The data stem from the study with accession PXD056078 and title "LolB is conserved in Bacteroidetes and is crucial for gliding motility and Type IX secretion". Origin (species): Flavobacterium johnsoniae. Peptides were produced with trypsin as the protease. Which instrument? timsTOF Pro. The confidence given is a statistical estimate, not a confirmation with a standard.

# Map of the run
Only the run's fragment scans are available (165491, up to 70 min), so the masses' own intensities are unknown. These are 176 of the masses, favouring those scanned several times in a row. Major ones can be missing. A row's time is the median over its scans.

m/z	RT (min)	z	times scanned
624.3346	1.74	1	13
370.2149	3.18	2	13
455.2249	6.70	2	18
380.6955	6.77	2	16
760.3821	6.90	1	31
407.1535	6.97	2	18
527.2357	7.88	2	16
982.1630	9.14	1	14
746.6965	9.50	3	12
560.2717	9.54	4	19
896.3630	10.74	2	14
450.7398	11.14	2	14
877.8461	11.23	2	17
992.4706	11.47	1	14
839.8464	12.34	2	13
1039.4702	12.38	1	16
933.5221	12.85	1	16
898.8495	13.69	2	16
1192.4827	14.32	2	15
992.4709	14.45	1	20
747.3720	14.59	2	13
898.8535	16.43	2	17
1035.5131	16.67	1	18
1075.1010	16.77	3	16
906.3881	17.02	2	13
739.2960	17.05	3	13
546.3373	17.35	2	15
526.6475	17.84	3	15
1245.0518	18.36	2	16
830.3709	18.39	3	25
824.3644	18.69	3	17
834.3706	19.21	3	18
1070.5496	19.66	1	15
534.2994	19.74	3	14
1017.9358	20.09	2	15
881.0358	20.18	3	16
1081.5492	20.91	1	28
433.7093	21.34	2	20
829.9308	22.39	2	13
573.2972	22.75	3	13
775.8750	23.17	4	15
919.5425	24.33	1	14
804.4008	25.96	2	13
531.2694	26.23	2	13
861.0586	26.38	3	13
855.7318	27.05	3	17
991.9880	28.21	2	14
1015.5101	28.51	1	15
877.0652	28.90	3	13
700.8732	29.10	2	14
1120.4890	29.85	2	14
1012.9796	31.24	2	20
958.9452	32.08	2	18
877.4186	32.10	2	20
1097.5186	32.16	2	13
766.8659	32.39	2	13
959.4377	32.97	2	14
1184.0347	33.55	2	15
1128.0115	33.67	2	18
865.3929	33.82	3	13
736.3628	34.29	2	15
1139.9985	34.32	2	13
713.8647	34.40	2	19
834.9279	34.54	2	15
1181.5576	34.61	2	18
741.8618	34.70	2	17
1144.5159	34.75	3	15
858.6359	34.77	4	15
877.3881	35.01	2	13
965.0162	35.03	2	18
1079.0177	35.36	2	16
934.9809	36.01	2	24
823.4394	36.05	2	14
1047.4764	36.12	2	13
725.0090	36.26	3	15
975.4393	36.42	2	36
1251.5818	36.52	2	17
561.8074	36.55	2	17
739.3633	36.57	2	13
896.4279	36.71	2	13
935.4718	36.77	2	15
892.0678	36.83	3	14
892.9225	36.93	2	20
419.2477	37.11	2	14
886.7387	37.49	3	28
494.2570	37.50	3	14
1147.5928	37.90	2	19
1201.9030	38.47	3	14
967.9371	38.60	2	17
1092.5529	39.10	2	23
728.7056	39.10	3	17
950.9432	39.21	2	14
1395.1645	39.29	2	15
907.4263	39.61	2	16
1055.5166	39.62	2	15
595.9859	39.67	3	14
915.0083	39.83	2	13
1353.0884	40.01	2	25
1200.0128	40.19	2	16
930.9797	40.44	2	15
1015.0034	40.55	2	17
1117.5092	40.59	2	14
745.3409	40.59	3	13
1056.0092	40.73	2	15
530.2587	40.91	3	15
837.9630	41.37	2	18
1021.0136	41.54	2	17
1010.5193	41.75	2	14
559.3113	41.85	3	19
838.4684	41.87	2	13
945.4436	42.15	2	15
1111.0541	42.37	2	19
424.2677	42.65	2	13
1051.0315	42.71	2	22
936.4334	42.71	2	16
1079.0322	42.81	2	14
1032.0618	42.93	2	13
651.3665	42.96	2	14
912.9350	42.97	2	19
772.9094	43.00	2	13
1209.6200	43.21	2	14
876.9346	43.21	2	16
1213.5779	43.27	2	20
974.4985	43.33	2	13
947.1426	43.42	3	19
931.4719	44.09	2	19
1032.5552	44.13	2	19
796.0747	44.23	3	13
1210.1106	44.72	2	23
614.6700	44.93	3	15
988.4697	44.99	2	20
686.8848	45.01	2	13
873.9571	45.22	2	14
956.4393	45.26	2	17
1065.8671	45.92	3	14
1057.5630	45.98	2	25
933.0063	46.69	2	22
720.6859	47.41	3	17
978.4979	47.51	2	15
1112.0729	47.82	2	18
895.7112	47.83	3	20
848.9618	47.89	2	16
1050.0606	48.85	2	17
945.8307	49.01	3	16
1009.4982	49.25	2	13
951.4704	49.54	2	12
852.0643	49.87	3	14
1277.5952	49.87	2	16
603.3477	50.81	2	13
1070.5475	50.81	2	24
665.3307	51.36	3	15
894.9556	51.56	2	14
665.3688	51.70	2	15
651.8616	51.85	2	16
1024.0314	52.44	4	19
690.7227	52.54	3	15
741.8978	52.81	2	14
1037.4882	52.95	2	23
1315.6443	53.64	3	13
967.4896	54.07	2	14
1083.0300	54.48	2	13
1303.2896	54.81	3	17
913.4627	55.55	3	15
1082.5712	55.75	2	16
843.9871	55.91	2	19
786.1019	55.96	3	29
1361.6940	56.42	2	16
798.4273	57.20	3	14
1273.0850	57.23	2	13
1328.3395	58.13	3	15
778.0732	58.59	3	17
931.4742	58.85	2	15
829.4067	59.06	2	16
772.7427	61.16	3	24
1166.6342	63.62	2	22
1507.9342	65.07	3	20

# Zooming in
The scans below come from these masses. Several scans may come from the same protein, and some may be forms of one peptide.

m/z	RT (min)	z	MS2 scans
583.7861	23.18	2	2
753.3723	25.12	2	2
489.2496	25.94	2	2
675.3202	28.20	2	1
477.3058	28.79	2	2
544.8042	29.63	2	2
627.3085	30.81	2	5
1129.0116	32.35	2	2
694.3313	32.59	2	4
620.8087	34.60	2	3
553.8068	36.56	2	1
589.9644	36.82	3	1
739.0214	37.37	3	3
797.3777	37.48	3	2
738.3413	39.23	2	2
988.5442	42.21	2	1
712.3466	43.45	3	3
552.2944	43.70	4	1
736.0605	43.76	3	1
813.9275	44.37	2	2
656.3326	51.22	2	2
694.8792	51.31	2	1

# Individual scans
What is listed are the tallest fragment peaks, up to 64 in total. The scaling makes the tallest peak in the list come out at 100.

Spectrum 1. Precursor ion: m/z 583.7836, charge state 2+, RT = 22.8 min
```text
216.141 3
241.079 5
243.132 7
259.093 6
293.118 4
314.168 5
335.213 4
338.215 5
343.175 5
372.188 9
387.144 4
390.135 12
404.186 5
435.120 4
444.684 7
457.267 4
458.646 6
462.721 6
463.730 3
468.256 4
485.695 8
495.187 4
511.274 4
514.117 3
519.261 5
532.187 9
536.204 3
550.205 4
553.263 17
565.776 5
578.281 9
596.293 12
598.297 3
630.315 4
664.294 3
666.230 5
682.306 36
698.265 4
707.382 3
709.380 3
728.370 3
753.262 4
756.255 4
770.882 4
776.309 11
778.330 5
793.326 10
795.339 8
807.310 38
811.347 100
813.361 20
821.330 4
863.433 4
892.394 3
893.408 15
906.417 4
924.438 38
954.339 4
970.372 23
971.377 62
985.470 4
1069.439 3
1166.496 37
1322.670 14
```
Peptide: ELIEEYQDK
Conf.: high
Alternative assignments: none
Peak labels: y6 811.347, y7 924.438, y5 682.306, y4 553.263, b5-H2O 596.293, y6-H2O 793.326, y3-H2O 372.188, b2 243.132, y7++ 462.721, y8++ 519.261, y7-H2O 906.417, EYQD internal 536.204, y5-H2O 664.294

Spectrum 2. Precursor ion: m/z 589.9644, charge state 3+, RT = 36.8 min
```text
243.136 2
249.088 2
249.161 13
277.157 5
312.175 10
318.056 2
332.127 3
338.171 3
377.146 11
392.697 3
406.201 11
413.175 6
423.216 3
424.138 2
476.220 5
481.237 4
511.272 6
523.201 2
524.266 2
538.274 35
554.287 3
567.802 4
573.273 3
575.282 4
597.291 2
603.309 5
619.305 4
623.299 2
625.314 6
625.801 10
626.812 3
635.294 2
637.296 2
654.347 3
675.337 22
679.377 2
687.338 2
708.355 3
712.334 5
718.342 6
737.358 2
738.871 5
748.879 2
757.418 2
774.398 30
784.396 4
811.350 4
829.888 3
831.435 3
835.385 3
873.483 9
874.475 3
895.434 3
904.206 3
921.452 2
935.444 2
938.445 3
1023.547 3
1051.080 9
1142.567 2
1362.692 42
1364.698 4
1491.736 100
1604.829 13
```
Peptide: YLEIDNFVVHPEHR
Conf.: high
Alternative assignments: none
Peak labels: y12 1491.736, y11 1362.692, y4 538.274, y6 774.398, y5 675.337, a2 249.161, y13 1604.829, DNF internal 377.146, b3 406.201, y2 312.175, y7 873.483, y10++ 625.314, b2 277.157, DNFV internal 476.220, y9++ 567.802, b7 895.434, y5++ 338.171, y3-H2O 423.216, LE internal 243.136, y12-H2O++ 737.358

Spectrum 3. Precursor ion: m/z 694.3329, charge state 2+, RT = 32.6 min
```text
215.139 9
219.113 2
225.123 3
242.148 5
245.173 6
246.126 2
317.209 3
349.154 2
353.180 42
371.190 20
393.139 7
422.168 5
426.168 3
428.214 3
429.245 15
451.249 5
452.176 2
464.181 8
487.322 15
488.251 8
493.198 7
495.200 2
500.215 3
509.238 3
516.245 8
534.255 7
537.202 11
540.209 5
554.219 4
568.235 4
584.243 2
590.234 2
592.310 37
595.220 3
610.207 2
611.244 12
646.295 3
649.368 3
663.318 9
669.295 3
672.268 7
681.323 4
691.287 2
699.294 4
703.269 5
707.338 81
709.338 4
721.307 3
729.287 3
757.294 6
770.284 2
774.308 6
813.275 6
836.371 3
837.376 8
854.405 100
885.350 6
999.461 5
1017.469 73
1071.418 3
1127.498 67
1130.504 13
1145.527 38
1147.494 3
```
Peptide: EIQYFDYNAPK
Conf.: high
Alternative assignments: none
Peak labels: y7 854.405, y6 707.338, y8 1017.469, b3-H2O 353.180, y9 1145.527, y5 592.310, b3 371.190, y4 429.245, a2 215.139, b5-H2O 663.318, DYNA internal 464.181, b4-H2O 516.245, y7-NH3 837.376, b4 534.255, DYN internal 393.139, y8-H2O 999.461, IQ internal 242.148, FDYN internal 540.209, b5 681.323, YFD internal 426.168, y8++ 509.238, b2-H2O 225.123, YNA internal 349.154

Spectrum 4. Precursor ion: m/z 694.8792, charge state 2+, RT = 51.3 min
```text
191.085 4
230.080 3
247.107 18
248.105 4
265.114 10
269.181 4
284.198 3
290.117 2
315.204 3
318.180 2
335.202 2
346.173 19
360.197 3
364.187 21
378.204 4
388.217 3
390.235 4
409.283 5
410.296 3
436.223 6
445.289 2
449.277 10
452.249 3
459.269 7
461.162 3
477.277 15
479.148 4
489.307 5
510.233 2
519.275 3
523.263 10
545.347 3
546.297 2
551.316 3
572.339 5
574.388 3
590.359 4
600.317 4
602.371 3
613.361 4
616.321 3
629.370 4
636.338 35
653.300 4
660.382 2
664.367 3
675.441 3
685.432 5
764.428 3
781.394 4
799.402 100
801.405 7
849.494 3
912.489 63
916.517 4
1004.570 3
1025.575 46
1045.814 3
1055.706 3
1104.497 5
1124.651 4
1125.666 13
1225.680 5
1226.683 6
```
Peptide: YTVLLYLSSMAK
Conf.: high
Alternative assignments: none
Peak labels: y7 799.402, y8 912.489, y9 1025.575, y6 636.338, b3 364.187, b3-H2O 346.173, b2-H2O 247.107, b4 477.277, y5 523.263, a4 449.277, b2 265.114, b4-H2O 459.269, y4 436.223, y11 isotope 1226.683, y11 1225.680, VLLY internal 489.307, b5-H2O 572.339, b5 590.359, y7-H2O 781.394, y10 1124.651, SMA internal 290.117

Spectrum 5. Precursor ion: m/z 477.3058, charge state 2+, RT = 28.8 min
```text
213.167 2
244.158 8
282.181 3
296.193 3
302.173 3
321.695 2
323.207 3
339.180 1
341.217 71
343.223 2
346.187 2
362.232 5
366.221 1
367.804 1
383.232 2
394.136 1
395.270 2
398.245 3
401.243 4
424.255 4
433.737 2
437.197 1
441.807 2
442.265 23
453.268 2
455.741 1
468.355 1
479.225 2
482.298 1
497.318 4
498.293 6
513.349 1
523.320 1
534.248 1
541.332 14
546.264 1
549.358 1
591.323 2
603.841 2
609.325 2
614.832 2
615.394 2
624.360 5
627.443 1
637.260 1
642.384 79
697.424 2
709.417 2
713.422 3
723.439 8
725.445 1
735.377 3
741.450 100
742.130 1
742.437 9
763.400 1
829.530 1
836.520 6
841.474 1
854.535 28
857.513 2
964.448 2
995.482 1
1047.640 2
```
Peptide: VLVTVTPPK
Conf.: high
Alternative assignments: none
Peak labels: y7 741.450, y6 642.384, y3 341.217, y8 854.535, y4 442.265, y5 541.332, y7-H2O 723.439, y8-H2O 836.520, y4-H2O 424.255, y3-H2O 323.207, TVT internal 302.173, b4-H2O 395.270, y6++ 321.695, y5-H2O 523.320

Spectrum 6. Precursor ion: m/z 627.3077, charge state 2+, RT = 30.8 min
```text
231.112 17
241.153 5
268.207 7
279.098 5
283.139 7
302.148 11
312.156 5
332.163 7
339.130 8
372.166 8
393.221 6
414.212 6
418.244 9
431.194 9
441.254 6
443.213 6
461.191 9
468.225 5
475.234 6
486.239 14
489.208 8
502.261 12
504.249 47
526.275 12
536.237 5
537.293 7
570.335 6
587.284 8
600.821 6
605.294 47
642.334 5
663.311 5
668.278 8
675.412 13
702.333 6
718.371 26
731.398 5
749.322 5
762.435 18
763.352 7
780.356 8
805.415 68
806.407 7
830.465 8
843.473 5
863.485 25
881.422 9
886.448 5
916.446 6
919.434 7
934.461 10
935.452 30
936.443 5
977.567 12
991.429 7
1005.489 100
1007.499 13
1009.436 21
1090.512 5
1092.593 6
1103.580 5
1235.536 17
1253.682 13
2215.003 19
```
Peptide: FTAESITPEMK
Conf.: high
Alternative assignments: none
Peak labels: y9 1005.489, y7 805.415, y4 504.249, y5 605.294, y6 718.371, b2-H2O 231.112, y4-H2O 486.239, b3-H2O 302.148, y8 934.461, b4-H2O 431.194, y5-H2O 587.284, y8-H2O 916.446, b5 536.237

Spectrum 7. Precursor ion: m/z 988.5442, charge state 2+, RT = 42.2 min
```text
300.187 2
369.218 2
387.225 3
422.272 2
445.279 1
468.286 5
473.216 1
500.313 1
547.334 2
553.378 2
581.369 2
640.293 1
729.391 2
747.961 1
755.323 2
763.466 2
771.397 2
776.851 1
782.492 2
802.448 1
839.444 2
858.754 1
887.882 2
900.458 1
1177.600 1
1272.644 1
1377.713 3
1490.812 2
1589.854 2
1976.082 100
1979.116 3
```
Peptide: SVISVITVNFNDKNGLQK
Conf.: fairly high
Alternative assignments: none
Peak labels: prec 1976.082, b5-H2O 468.286, y12 1377.713, b4 387.225, y14 1589.854, b4-H2O 369.218, y13 1490.812, b3 300.187, b6-H2O 581.369, b12-NH3 1272.644, y4 445.279, y7 802.448, y10 1177.600

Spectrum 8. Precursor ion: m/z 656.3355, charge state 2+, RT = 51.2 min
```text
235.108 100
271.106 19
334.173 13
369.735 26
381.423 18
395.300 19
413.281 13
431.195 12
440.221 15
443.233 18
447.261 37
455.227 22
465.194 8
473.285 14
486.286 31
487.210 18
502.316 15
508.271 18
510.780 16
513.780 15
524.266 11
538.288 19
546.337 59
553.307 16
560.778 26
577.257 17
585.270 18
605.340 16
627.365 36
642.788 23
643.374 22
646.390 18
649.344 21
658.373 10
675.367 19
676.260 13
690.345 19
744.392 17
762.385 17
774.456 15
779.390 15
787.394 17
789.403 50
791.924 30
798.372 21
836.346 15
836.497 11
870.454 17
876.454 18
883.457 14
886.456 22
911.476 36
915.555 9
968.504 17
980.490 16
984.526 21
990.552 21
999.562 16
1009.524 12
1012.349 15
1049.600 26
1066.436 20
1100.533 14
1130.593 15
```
Peptide: YAVLVENPIMY
Conf.: high
Alternative assignments: none
Peak labels: b2 235.108, b5 546.337, b7 789.403, b4 447.261, b8 886.456, b6 675.367, b9 999.562, b10 1130.593, b3 334.173

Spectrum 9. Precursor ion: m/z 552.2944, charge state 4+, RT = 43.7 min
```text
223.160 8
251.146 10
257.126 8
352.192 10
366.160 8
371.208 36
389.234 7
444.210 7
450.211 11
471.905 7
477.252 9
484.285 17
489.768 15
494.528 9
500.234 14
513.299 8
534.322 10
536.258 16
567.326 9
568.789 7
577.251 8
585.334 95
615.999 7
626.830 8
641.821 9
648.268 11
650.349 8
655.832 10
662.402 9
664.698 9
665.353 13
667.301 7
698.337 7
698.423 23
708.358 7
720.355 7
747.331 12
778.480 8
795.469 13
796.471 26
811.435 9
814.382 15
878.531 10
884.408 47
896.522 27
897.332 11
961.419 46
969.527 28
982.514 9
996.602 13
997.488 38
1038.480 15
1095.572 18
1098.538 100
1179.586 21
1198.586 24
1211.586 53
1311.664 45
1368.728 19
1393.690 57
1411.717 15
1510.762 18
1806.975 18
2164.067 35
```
Peptide: DVVSHEFFHIVTPLTIHSK
Conf.: high
Alternative assignments: none
Peak labels: y5 585.334, b12-H2O 1393.690, b10 1211.586, y3 371.208, y8 896.522, y6 698.423, y4 484.285, b12 1411.717, b7 814.382, y7 795.469, b11++ 655.832, y17+++ 664.698, y5-H2O 567.326, b14++ 811.435, y7-H2O++ 389.234, b6 667.301

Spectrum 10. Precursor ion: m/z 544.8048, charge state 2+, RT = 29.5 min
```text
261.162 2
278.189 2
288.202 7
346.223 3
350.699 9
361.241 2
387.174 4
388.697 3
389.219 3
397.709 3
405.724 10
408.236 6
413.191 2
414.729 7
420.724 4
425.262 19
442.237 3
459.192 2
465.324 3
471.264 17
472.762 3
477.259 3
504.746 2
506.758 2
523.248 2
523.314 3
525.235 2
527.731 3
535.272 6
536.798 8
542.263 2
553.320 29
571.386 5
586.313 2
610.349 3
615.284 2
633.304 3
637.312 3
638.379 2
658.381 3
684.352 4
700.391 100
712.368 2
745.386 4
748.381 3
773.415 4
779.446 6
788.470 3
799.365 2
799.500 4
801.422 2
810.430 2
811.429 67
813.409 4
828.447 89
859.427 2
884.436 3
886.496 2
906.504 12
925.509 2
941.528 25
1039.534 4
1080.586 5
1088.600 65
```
Peptide: FLQFQHIR
Conf.: high
Alternative assignments: none
Peak labels: y5 700.391, y6 828.447, y6-NH3 811.429, prec 1088.600, y4 553.320, y7 941.528, y3 425.262, y7++ 471.264, y5++ 350.699, y6++ 414.729, y2 288.202, y3-NH3 408.236, b3 389.219, FQH internal 413.191, b2 261.162

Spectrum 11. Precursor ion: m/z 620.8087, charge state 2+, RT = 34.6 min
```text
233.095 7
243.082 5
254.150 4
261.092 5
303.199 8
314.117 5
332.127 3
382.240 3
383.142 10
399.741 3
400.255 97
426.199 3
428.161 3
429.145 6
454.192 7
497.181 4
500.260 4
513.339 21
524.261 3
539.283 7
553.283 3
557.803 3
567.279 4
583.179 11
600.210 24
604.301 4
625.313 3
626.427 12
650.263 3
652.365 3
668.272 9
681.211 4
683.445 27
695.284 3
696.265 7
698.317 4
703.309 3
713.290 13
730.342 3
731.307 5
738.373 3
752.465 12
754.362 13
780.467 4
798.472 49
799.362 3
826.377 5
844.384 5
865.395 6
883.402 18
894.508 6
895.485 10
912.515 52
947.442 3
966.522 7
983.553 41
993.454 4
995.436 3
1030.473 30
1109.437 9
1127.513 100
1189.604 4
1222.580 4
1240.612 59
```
Peptide: LPFEETETFK
Conf.: high
Alternative assignments: none
Peak labels: y9 1127.513, prec 1240.612, y8 1030.473, y7 883.402, y6 754.362, y7-H2O 865.395, y5 625.313, b8 947.442

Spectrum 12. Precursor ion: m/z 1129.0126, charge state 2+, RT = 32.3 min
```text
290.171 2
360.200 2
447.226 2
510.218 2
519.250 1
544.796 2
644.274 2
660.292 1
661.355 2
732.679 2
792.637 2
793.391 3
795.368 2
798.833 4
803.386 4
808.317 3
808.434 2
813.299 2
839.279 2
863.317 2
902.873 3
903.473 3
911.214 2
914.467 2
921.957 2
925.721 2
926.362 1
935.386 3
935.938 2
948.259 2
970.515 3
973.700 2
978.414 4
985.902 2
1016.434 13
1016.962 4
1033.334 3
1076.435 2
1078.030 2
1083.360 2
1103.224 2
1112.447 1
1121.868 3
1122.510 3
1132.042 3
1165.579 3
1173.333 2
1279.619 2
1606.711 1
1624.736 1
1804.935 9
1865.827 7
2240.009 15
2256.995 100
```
Peptide: NLYNQDTENDNQFTLSAGGR
Conf.: fairly high
Alternative assignments: none
Peak labels: b8 978.414, y11 1165.579, y8 808.434, y7 661.355, y12 1279.619, y4 360.200, y5 447.226, y15-H2O 1606.711, y15 1624.736

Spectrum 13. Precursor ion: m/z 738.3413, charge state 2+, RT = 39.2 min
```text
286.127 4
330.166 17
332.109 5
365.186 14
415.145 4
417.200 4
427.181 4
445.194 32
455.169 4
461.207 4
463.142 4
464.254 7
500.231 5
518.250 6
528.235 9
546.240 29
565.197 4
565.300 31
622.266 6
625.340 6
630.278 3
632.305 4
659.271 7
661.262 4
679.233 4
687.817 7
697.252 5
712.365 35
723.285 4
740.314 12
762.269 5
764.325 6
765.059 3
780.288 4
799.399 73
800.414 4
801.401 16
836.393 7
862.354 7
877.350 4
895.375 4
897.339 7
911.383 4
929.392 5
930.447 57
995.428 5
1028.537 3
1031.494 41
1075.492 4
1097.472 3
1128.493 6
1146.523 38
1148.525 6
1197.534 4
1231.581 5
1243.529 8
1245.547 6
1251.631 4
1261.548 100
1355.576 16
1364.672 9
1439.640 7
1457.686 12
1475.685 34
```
Peptide: TLDDTMSFTVMSK
Conf.: high
Alternative assignments: none
Peak labels: y11 1261.548, y7 799.399, y8 930.447, y9 1031.494, y10 1146.523, y6 712.365, prec 1475.685, b4 445.194, y5 565.300, b5 546.240, b3 330.166, y3 365.186, b5-H2O 528.235, y11-H2O 1243.529, y4 464.254, b6-H2O 659.271, y12++ 687.817, y11-H2O++ 622.266, a5 518.250, b7 764.325, y10-H2O 1128.493, DDT internal 332.109, a4 417.200, b8 911.383, b4-H2O 427.181

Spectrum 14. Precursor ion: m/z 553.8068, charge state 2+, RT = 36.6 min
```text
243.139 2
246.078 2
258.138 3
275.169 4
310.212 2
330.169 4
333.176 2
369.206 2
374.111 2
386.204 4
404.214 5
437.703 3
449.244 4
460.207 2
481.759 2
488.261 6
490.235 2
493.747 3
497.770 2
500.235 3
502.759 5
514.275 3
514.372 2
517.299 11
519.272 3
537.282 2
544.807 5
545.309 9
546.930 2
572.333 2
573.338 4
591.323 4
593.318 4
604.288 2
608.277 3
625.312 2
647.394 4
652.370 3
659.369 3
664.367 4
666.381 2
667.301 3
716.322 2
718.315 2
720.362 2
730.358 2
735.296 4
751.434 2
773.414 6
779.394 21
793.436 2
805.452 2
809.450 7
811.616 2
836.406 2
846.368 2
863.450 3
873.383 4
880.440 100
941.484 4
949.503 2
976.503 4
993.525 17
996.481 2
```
Peptide: ILTDFIEQK
Conf.: high
Alternative assignments: none
Peak labels: y7 880.440, y6 779.394, y8 993.525, y4 517.299, y8-H2O++ 488.261, prec-H2O++ 544.807, y3 404.214, y3-H2O 386.204, y5 664.367, y8-NH3 976.503, y2 275.169, b3-H2O 310.212

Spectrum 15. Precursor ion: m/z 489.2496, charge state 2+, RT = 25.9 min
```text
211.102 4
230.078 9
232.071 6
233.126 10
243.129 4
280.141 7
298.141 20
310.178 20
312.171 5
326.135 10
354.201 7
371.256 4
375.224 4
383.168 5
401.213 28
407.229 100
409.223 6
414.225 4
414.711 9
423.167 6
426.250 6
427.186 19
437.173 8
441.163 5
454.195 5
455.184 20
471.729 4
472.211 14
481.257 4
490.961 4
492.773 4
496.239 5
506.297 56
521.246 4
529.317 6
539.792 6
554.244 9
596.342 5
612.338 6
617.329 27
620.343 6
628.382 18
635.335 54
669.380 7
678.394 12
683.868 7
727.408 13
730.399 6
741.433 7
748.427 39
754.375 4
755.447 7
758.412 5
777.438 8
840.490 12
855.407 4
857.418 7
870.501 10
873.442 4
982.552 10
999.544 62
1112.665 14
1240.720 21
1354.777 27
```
Peptide: DNLEVPYK
Conf.: high
Alternative assignments: none
Peak labels: y3 407.229, y4 506.297, y5 635.335, y6 748.427, y5-H2O 617.329, b4-NH3 455.184, y2 310.178, b4 472.211, b3-NH3 326.135, b5-NH3 554.244, b2 230.078, b4-H2O 454.195
Another precursor seems to contribute: INKLEELVKPER, 3+, precursor 489.96. Ions: y3 401.213, y5 628.382, b7 840.490, y8 999.544, y11 1354.777

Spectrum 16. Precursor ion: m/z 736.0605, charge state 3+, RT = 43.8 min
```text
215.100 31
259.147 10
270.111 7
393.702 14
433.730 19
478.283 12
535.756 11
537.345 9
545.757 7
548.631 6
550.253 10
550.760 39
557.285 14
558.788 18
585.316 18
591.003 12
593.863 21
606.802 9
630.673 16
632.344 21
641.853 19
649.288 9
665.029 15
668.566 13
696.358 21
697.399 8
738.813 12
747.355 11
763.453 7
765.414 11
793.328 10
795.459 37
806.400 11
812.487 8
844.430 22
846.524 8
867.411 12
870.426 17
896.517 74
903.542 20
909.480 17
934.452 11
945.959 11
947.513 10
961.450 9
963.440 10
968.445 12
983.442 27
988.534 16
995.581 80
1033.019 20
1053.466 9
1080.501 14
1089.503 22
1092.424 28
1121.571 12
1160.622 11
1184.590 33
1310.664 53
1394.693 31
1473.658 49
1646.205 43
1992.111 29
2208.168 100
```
Peptide: DVVSHEFFHIVTPLTIHSK
Conf.: fairly high
Alternative assignments: none
Peak labels: y9 995.581, y8 896.517, b11 1310.664, y7 795.459, b2 215.100, b16-H2O++ 909.480, b9-H2O 1080.501, b6-H2O 649.288, b8 961.450

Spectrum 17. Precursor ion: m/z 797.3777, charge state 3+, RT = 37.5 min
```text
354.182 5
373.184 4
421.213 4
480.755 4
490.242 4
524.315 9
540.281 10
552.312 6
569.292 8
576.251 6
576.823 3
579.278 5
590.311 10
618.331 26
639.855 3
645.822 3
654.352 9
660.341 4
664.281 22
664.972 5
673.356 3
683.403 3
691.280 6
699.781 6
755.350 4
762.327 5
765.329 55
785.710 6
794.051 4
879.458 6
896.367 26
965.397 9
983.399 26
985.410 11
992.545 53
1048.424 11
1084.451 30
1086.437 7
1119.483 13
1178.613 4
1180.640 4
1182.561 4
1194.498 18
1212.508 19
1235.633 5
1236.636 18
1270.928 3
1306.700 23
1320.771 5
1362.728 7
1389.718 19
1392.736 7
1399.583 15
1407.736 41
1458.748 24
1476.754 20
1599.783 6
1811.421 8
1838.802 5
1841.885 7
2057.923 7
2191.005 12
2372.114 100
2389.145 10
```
Peptide: VTITHPETLWGATSMTDEDASK
Conf.: high
Alternative assignments: none
Peak labels: y7 765.329, b9 992.545, b13 1407.736, y10 1084.451, b11++ 618.331, y8 896.367, y9 983.399, b12 1306.700, y6 664.281, b14-H2O 1476.754, b13-H2O 1389.718, y12 1212.508, y12-H2O 1194.498, y9-H2O 965.397, b17 1841.885, y13-NH3++ 691.280, b8 879.458, b5 552.312, b11 1235.633, y17 1838.802, b10 1178.613

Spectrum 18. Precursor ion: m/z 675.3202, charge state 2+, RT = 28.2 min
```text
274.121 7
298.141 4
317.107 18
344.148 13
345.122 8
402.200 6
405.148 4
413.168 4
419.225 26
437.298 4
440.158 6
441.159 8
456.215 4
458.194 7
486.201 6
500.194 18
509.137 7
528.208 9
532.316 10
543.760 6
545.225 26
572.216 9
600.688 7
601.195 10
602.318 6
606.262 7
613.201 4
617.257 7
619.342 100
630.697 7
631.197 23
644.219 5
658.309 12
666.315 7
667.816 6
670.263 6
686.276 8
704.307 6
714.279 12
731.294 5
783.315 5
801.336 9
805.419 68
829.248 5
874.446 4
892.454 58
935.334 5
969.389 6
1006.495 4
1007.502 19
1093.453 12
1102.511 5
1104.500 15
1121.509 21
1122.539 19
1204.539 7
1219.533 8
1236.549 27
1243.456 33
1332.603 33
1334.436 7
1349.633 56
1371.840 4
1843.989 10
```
Peptide: IDDNSWSISNAK
Conf.: low
Alternative assignments: LDDNSWSISNAK (low)
These differ only by I and L, which have the same mass.
Peak labels for the first candidate: y6 619.342, y7 805.419, y8 892.454, prec 1349.633, y11 1236.549, b5 545.225, y4 419.225, y10 1121.509, DNS internal 317.107, y10-NH3 1104.500, b3 344.148, b6-NH3 714.279, y5 532.316, b4-NH3 441.159, y11-NH3 1219.533, b4 458.194, prec-H2O++ 666.315, SW internal 274.121, y4-NH3 402.200, y6-NH3 602.318, b6 731.294, y9 1006.495, y8-H2O 874.446

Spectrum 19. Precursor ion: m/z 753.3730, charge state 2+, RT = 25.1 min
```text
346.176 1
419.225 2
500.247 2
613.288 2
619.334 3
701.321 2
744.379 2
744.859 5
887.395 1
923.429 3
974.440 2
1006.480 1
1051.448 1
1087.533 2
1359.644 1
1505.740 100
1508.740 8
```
Peptide: RIDDNSWSISNAK
Conf.: low
Alternative assignments: RLDDNSWSISNAK (low)
These differ only by I and L, which have the same mass.
Peak labels for the first candidate: prec 1505.740, prec-NH3++ 744.859, y6 619.334, b8 974.440, y4 419.225, b9 1087.533, b6 701.321, prec-H2O++ 744.379, b4 500.247, b7 887.395, y9 1006.480, b12 1359.644

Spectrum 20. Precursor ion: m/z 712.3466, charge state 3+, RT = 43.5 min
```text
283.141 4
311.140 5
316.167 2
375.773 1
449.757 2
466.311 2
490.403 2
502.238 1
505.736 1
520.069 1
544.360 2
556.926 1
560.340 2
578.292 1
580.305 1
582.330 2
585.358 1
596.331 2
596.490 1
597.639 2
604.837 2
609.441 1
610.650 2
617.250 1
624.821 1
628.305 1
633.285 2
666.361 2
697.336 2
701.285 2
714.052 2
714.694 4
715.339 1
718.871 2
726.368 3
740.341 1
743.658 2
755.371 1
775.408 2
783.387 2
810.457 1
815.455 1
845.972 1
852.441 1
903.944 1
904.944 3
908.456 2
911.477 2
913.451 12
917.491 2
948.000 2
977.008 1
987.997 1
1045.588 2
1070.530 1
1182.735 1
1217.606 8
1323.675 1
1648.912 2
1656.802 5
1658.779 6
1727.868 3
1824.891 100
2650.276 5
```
Peptide: YFPAFADDYKEVEVLNSK
Conf.: high
Alternative assignments: none
Peak labels: y16 1824.891, b2 311.140, y14 1656.802, a2 283.141, y15 1727.868, y8 917.491, y5 560.340, y9 1045.588, FPA internal 316.167, y10++ 604.837, b6 697.336, y16-H2O++ 903.944, y13++ 755.371, y11 1323.675

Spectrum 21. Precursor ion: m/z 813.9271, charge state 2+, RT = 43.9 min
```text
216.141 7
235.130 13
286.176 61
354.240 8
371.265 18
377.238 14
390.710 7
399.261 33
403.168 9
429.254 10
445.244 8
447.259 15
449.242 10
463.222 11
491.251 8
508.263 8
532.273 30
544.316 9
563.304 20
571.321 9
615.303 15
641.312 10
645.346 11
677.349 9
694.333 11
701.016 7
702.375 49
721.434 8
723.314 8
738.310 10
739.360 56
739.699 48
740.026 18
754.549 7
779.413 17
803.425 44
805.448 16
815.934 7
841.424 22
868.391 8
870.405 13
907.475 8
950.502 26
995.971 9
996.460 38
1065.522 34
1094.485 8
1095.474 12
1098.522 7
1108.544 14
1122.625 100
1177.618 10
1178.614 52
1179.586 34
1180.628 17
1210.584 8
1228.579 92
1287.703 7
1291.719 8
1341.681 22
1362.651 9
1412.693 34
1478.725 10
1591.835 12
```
Peptide: TIAIYDFTGISSNPK
Conf.: high
Alternative assignments: none
Peak labels: y11 1228.579, b3 286.176, y7 702.375, y8 803.425, y10 1065.522, y13 1412.693, b4 399.261, y5 532.273, y9 950.502, y12 1341.681, a4 371.265, y6 645.346, AIYD internal 463.222, b6 677.349, b5-H2O 544.316, y11-H2O 1210.584, y4 445.244

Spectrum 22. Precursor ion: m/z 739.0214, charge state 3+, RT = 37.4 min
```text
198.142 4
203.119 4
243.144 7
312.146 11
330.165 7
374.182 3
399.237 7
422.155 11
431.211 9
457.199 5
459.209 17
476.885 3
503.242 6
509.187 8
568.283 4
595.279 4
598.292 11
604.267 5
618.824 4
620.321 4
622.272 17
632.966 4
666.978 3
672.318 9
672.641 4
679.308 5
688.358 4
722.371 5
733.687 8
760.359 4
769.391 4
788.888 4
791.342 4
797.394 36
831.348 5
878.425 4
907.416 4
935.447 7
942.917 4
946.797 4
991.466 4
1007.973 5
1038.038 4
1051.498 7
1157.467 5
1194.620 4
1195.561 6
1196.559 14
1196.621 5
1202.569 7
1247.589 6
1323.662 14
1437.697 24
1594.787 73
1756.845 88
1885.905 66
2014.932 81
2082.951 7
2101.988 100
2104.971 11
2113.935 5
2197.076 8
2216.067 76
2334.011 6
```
Peptide: LSEEYGVNKPFNDDELFAK
Conf.: high
Alternative assignments: none
Peak labels: y18 2101.988, y15 1756.845, y17 2014.932, y16 1885.905, y14++ 797.394, y12 1437.697, b5 622.272, b4 459.209, y11 1323.662, EEY internal 422.155, y10++ 598.292, a4 431.211, y17+++ 672.318, SEEY internal 509.187, NK internal 243.144, b3 330.165, GVNK internal 399.237, y18++ 1051.498, b11-NH3 1247.589, y10 1195.561, y17++ 1007.973, y6 722.371, b5-H2O 604.267, b7-H2O 760.359, y14-NH3++ 788.888

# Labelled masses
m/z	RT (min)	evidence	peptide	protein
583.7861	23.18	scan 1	ELIEEYQDK	Glycosyltransferase involved in cell wall bisynthesis (A0A1M5P899)
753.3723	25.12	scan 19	RIDDNSWSISNAK (I or L uncertain)	Peptidase family M61 domain protein (A5FHC7)
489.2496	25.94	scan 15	DNLEVPYK	Peptidase family M61 domain protein (A5FHC7)
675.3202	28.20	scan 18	IDDNSWSISNAK (I or L uncertain)	Peptidase family M61 domain protein (A5FHC7)
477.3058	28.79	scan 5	VLVTVTPPK	Peptidase family M61 domain protein (A5FHC7)
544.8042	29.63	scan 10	FLQFQHIR	Glycosyltransferase involved in cell wall bisynthesis (A0A1M5P899)
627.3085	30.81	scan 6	FTAESITPEMK	Peptidase family M61 domain protein (A5FHC7)
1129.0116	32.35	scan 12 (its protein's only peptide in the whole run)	NLYNQDTENDNQFTLSAGGR	DUF5777 domain-containing protein (A0A1M5KNF6) (rests on one peptide)
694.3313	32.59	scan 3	EIQYFDYNAPK	Peptidase family M61 domain protein (A5FHC7)
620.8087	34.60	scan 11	LPFEETETFK	Peptidase family M61 domain protein (A5FHC7)
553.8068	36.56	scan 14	ILTDFIEQK	Acetyltransferase (GNAT) family protein (A0A1M6PVZ0)
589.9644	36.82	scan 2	YLEIDNFVVHPEHR	Acetyltransferase (GNAT) family protein (A0A1M6PVZ0)
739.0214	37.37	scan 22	LSEEYGVNKPFNDDELFAK	Peptidase family M61 domain protein (A5FHC7)
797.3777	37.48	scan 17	VTITHPETLWGATSMTDEDASK	Peptidase family M61 domain protein (A5FHC7)
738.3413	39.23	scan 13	TLDDTMSFTVMSK	Peptidase family M61 domain protein (A5FHC7)
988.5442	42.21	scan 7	SVISVITVNFNDKNGLQK	Glycosyltransferase involved in cell wall bisynthesis (A0A1M5P899)
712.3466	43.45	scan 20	YFPAFADDYKEVEVLNSK	Glycosyltransferase involved in cell wall bisynthesis (A0A1M5P899)
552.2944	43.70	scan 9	DVVSHEFFHIVTPLTIHSK	Peptidase family M61 domain protein (A5FHC7)
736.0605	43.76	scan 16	DVVSHEFFHIVTPLTIHSK	Peptidase family M61 domain protein (A5FHC7)
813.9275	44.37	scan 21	TIAIYDFTGISSNPK	Glycosyltransferase involved in cell wall bisynthesis (A0A1M5P899)
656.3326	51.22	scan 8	YAVLVENPIMY	Peptidase family M61 domain protein (A5FHC7)
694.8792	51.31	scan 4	YTVLLYLSSMAK	Peptidase family M61 domain protein (A5FHC7)

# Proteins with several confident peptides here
- Scans 1, 7, 10, 20 and 21: 5 peptides of Glycosyltransferase involved in cell wall bisynthesis (SAMN05444388_105260, A0A1M5P899). These scans cover residues 2-19, 47-55, 191-205, 221-238 and 240-247 of its 273 residues.
- Scans 2 and 14: 2 peptides of Acetyltransferase (GNAT) family protein (SAMN05444388_101885, A0A1M6PVZ0). These scans cover residues 80-93 and 100-108 of its 155 residues.
- Scans 3, 4, 5, 6, 8, 9, 11, 13, 15, 16, 17, 18, 19 and 22: 13 peptides of Peptidase family M61 domain protein (Fjoh_2360, A5FHC7). These scans cover residues 43-51, 95-107, 160-189, 199-209, 235-245, 264-275, 309-338, 382-394, 440-458 and 592-601 of its 617 residues.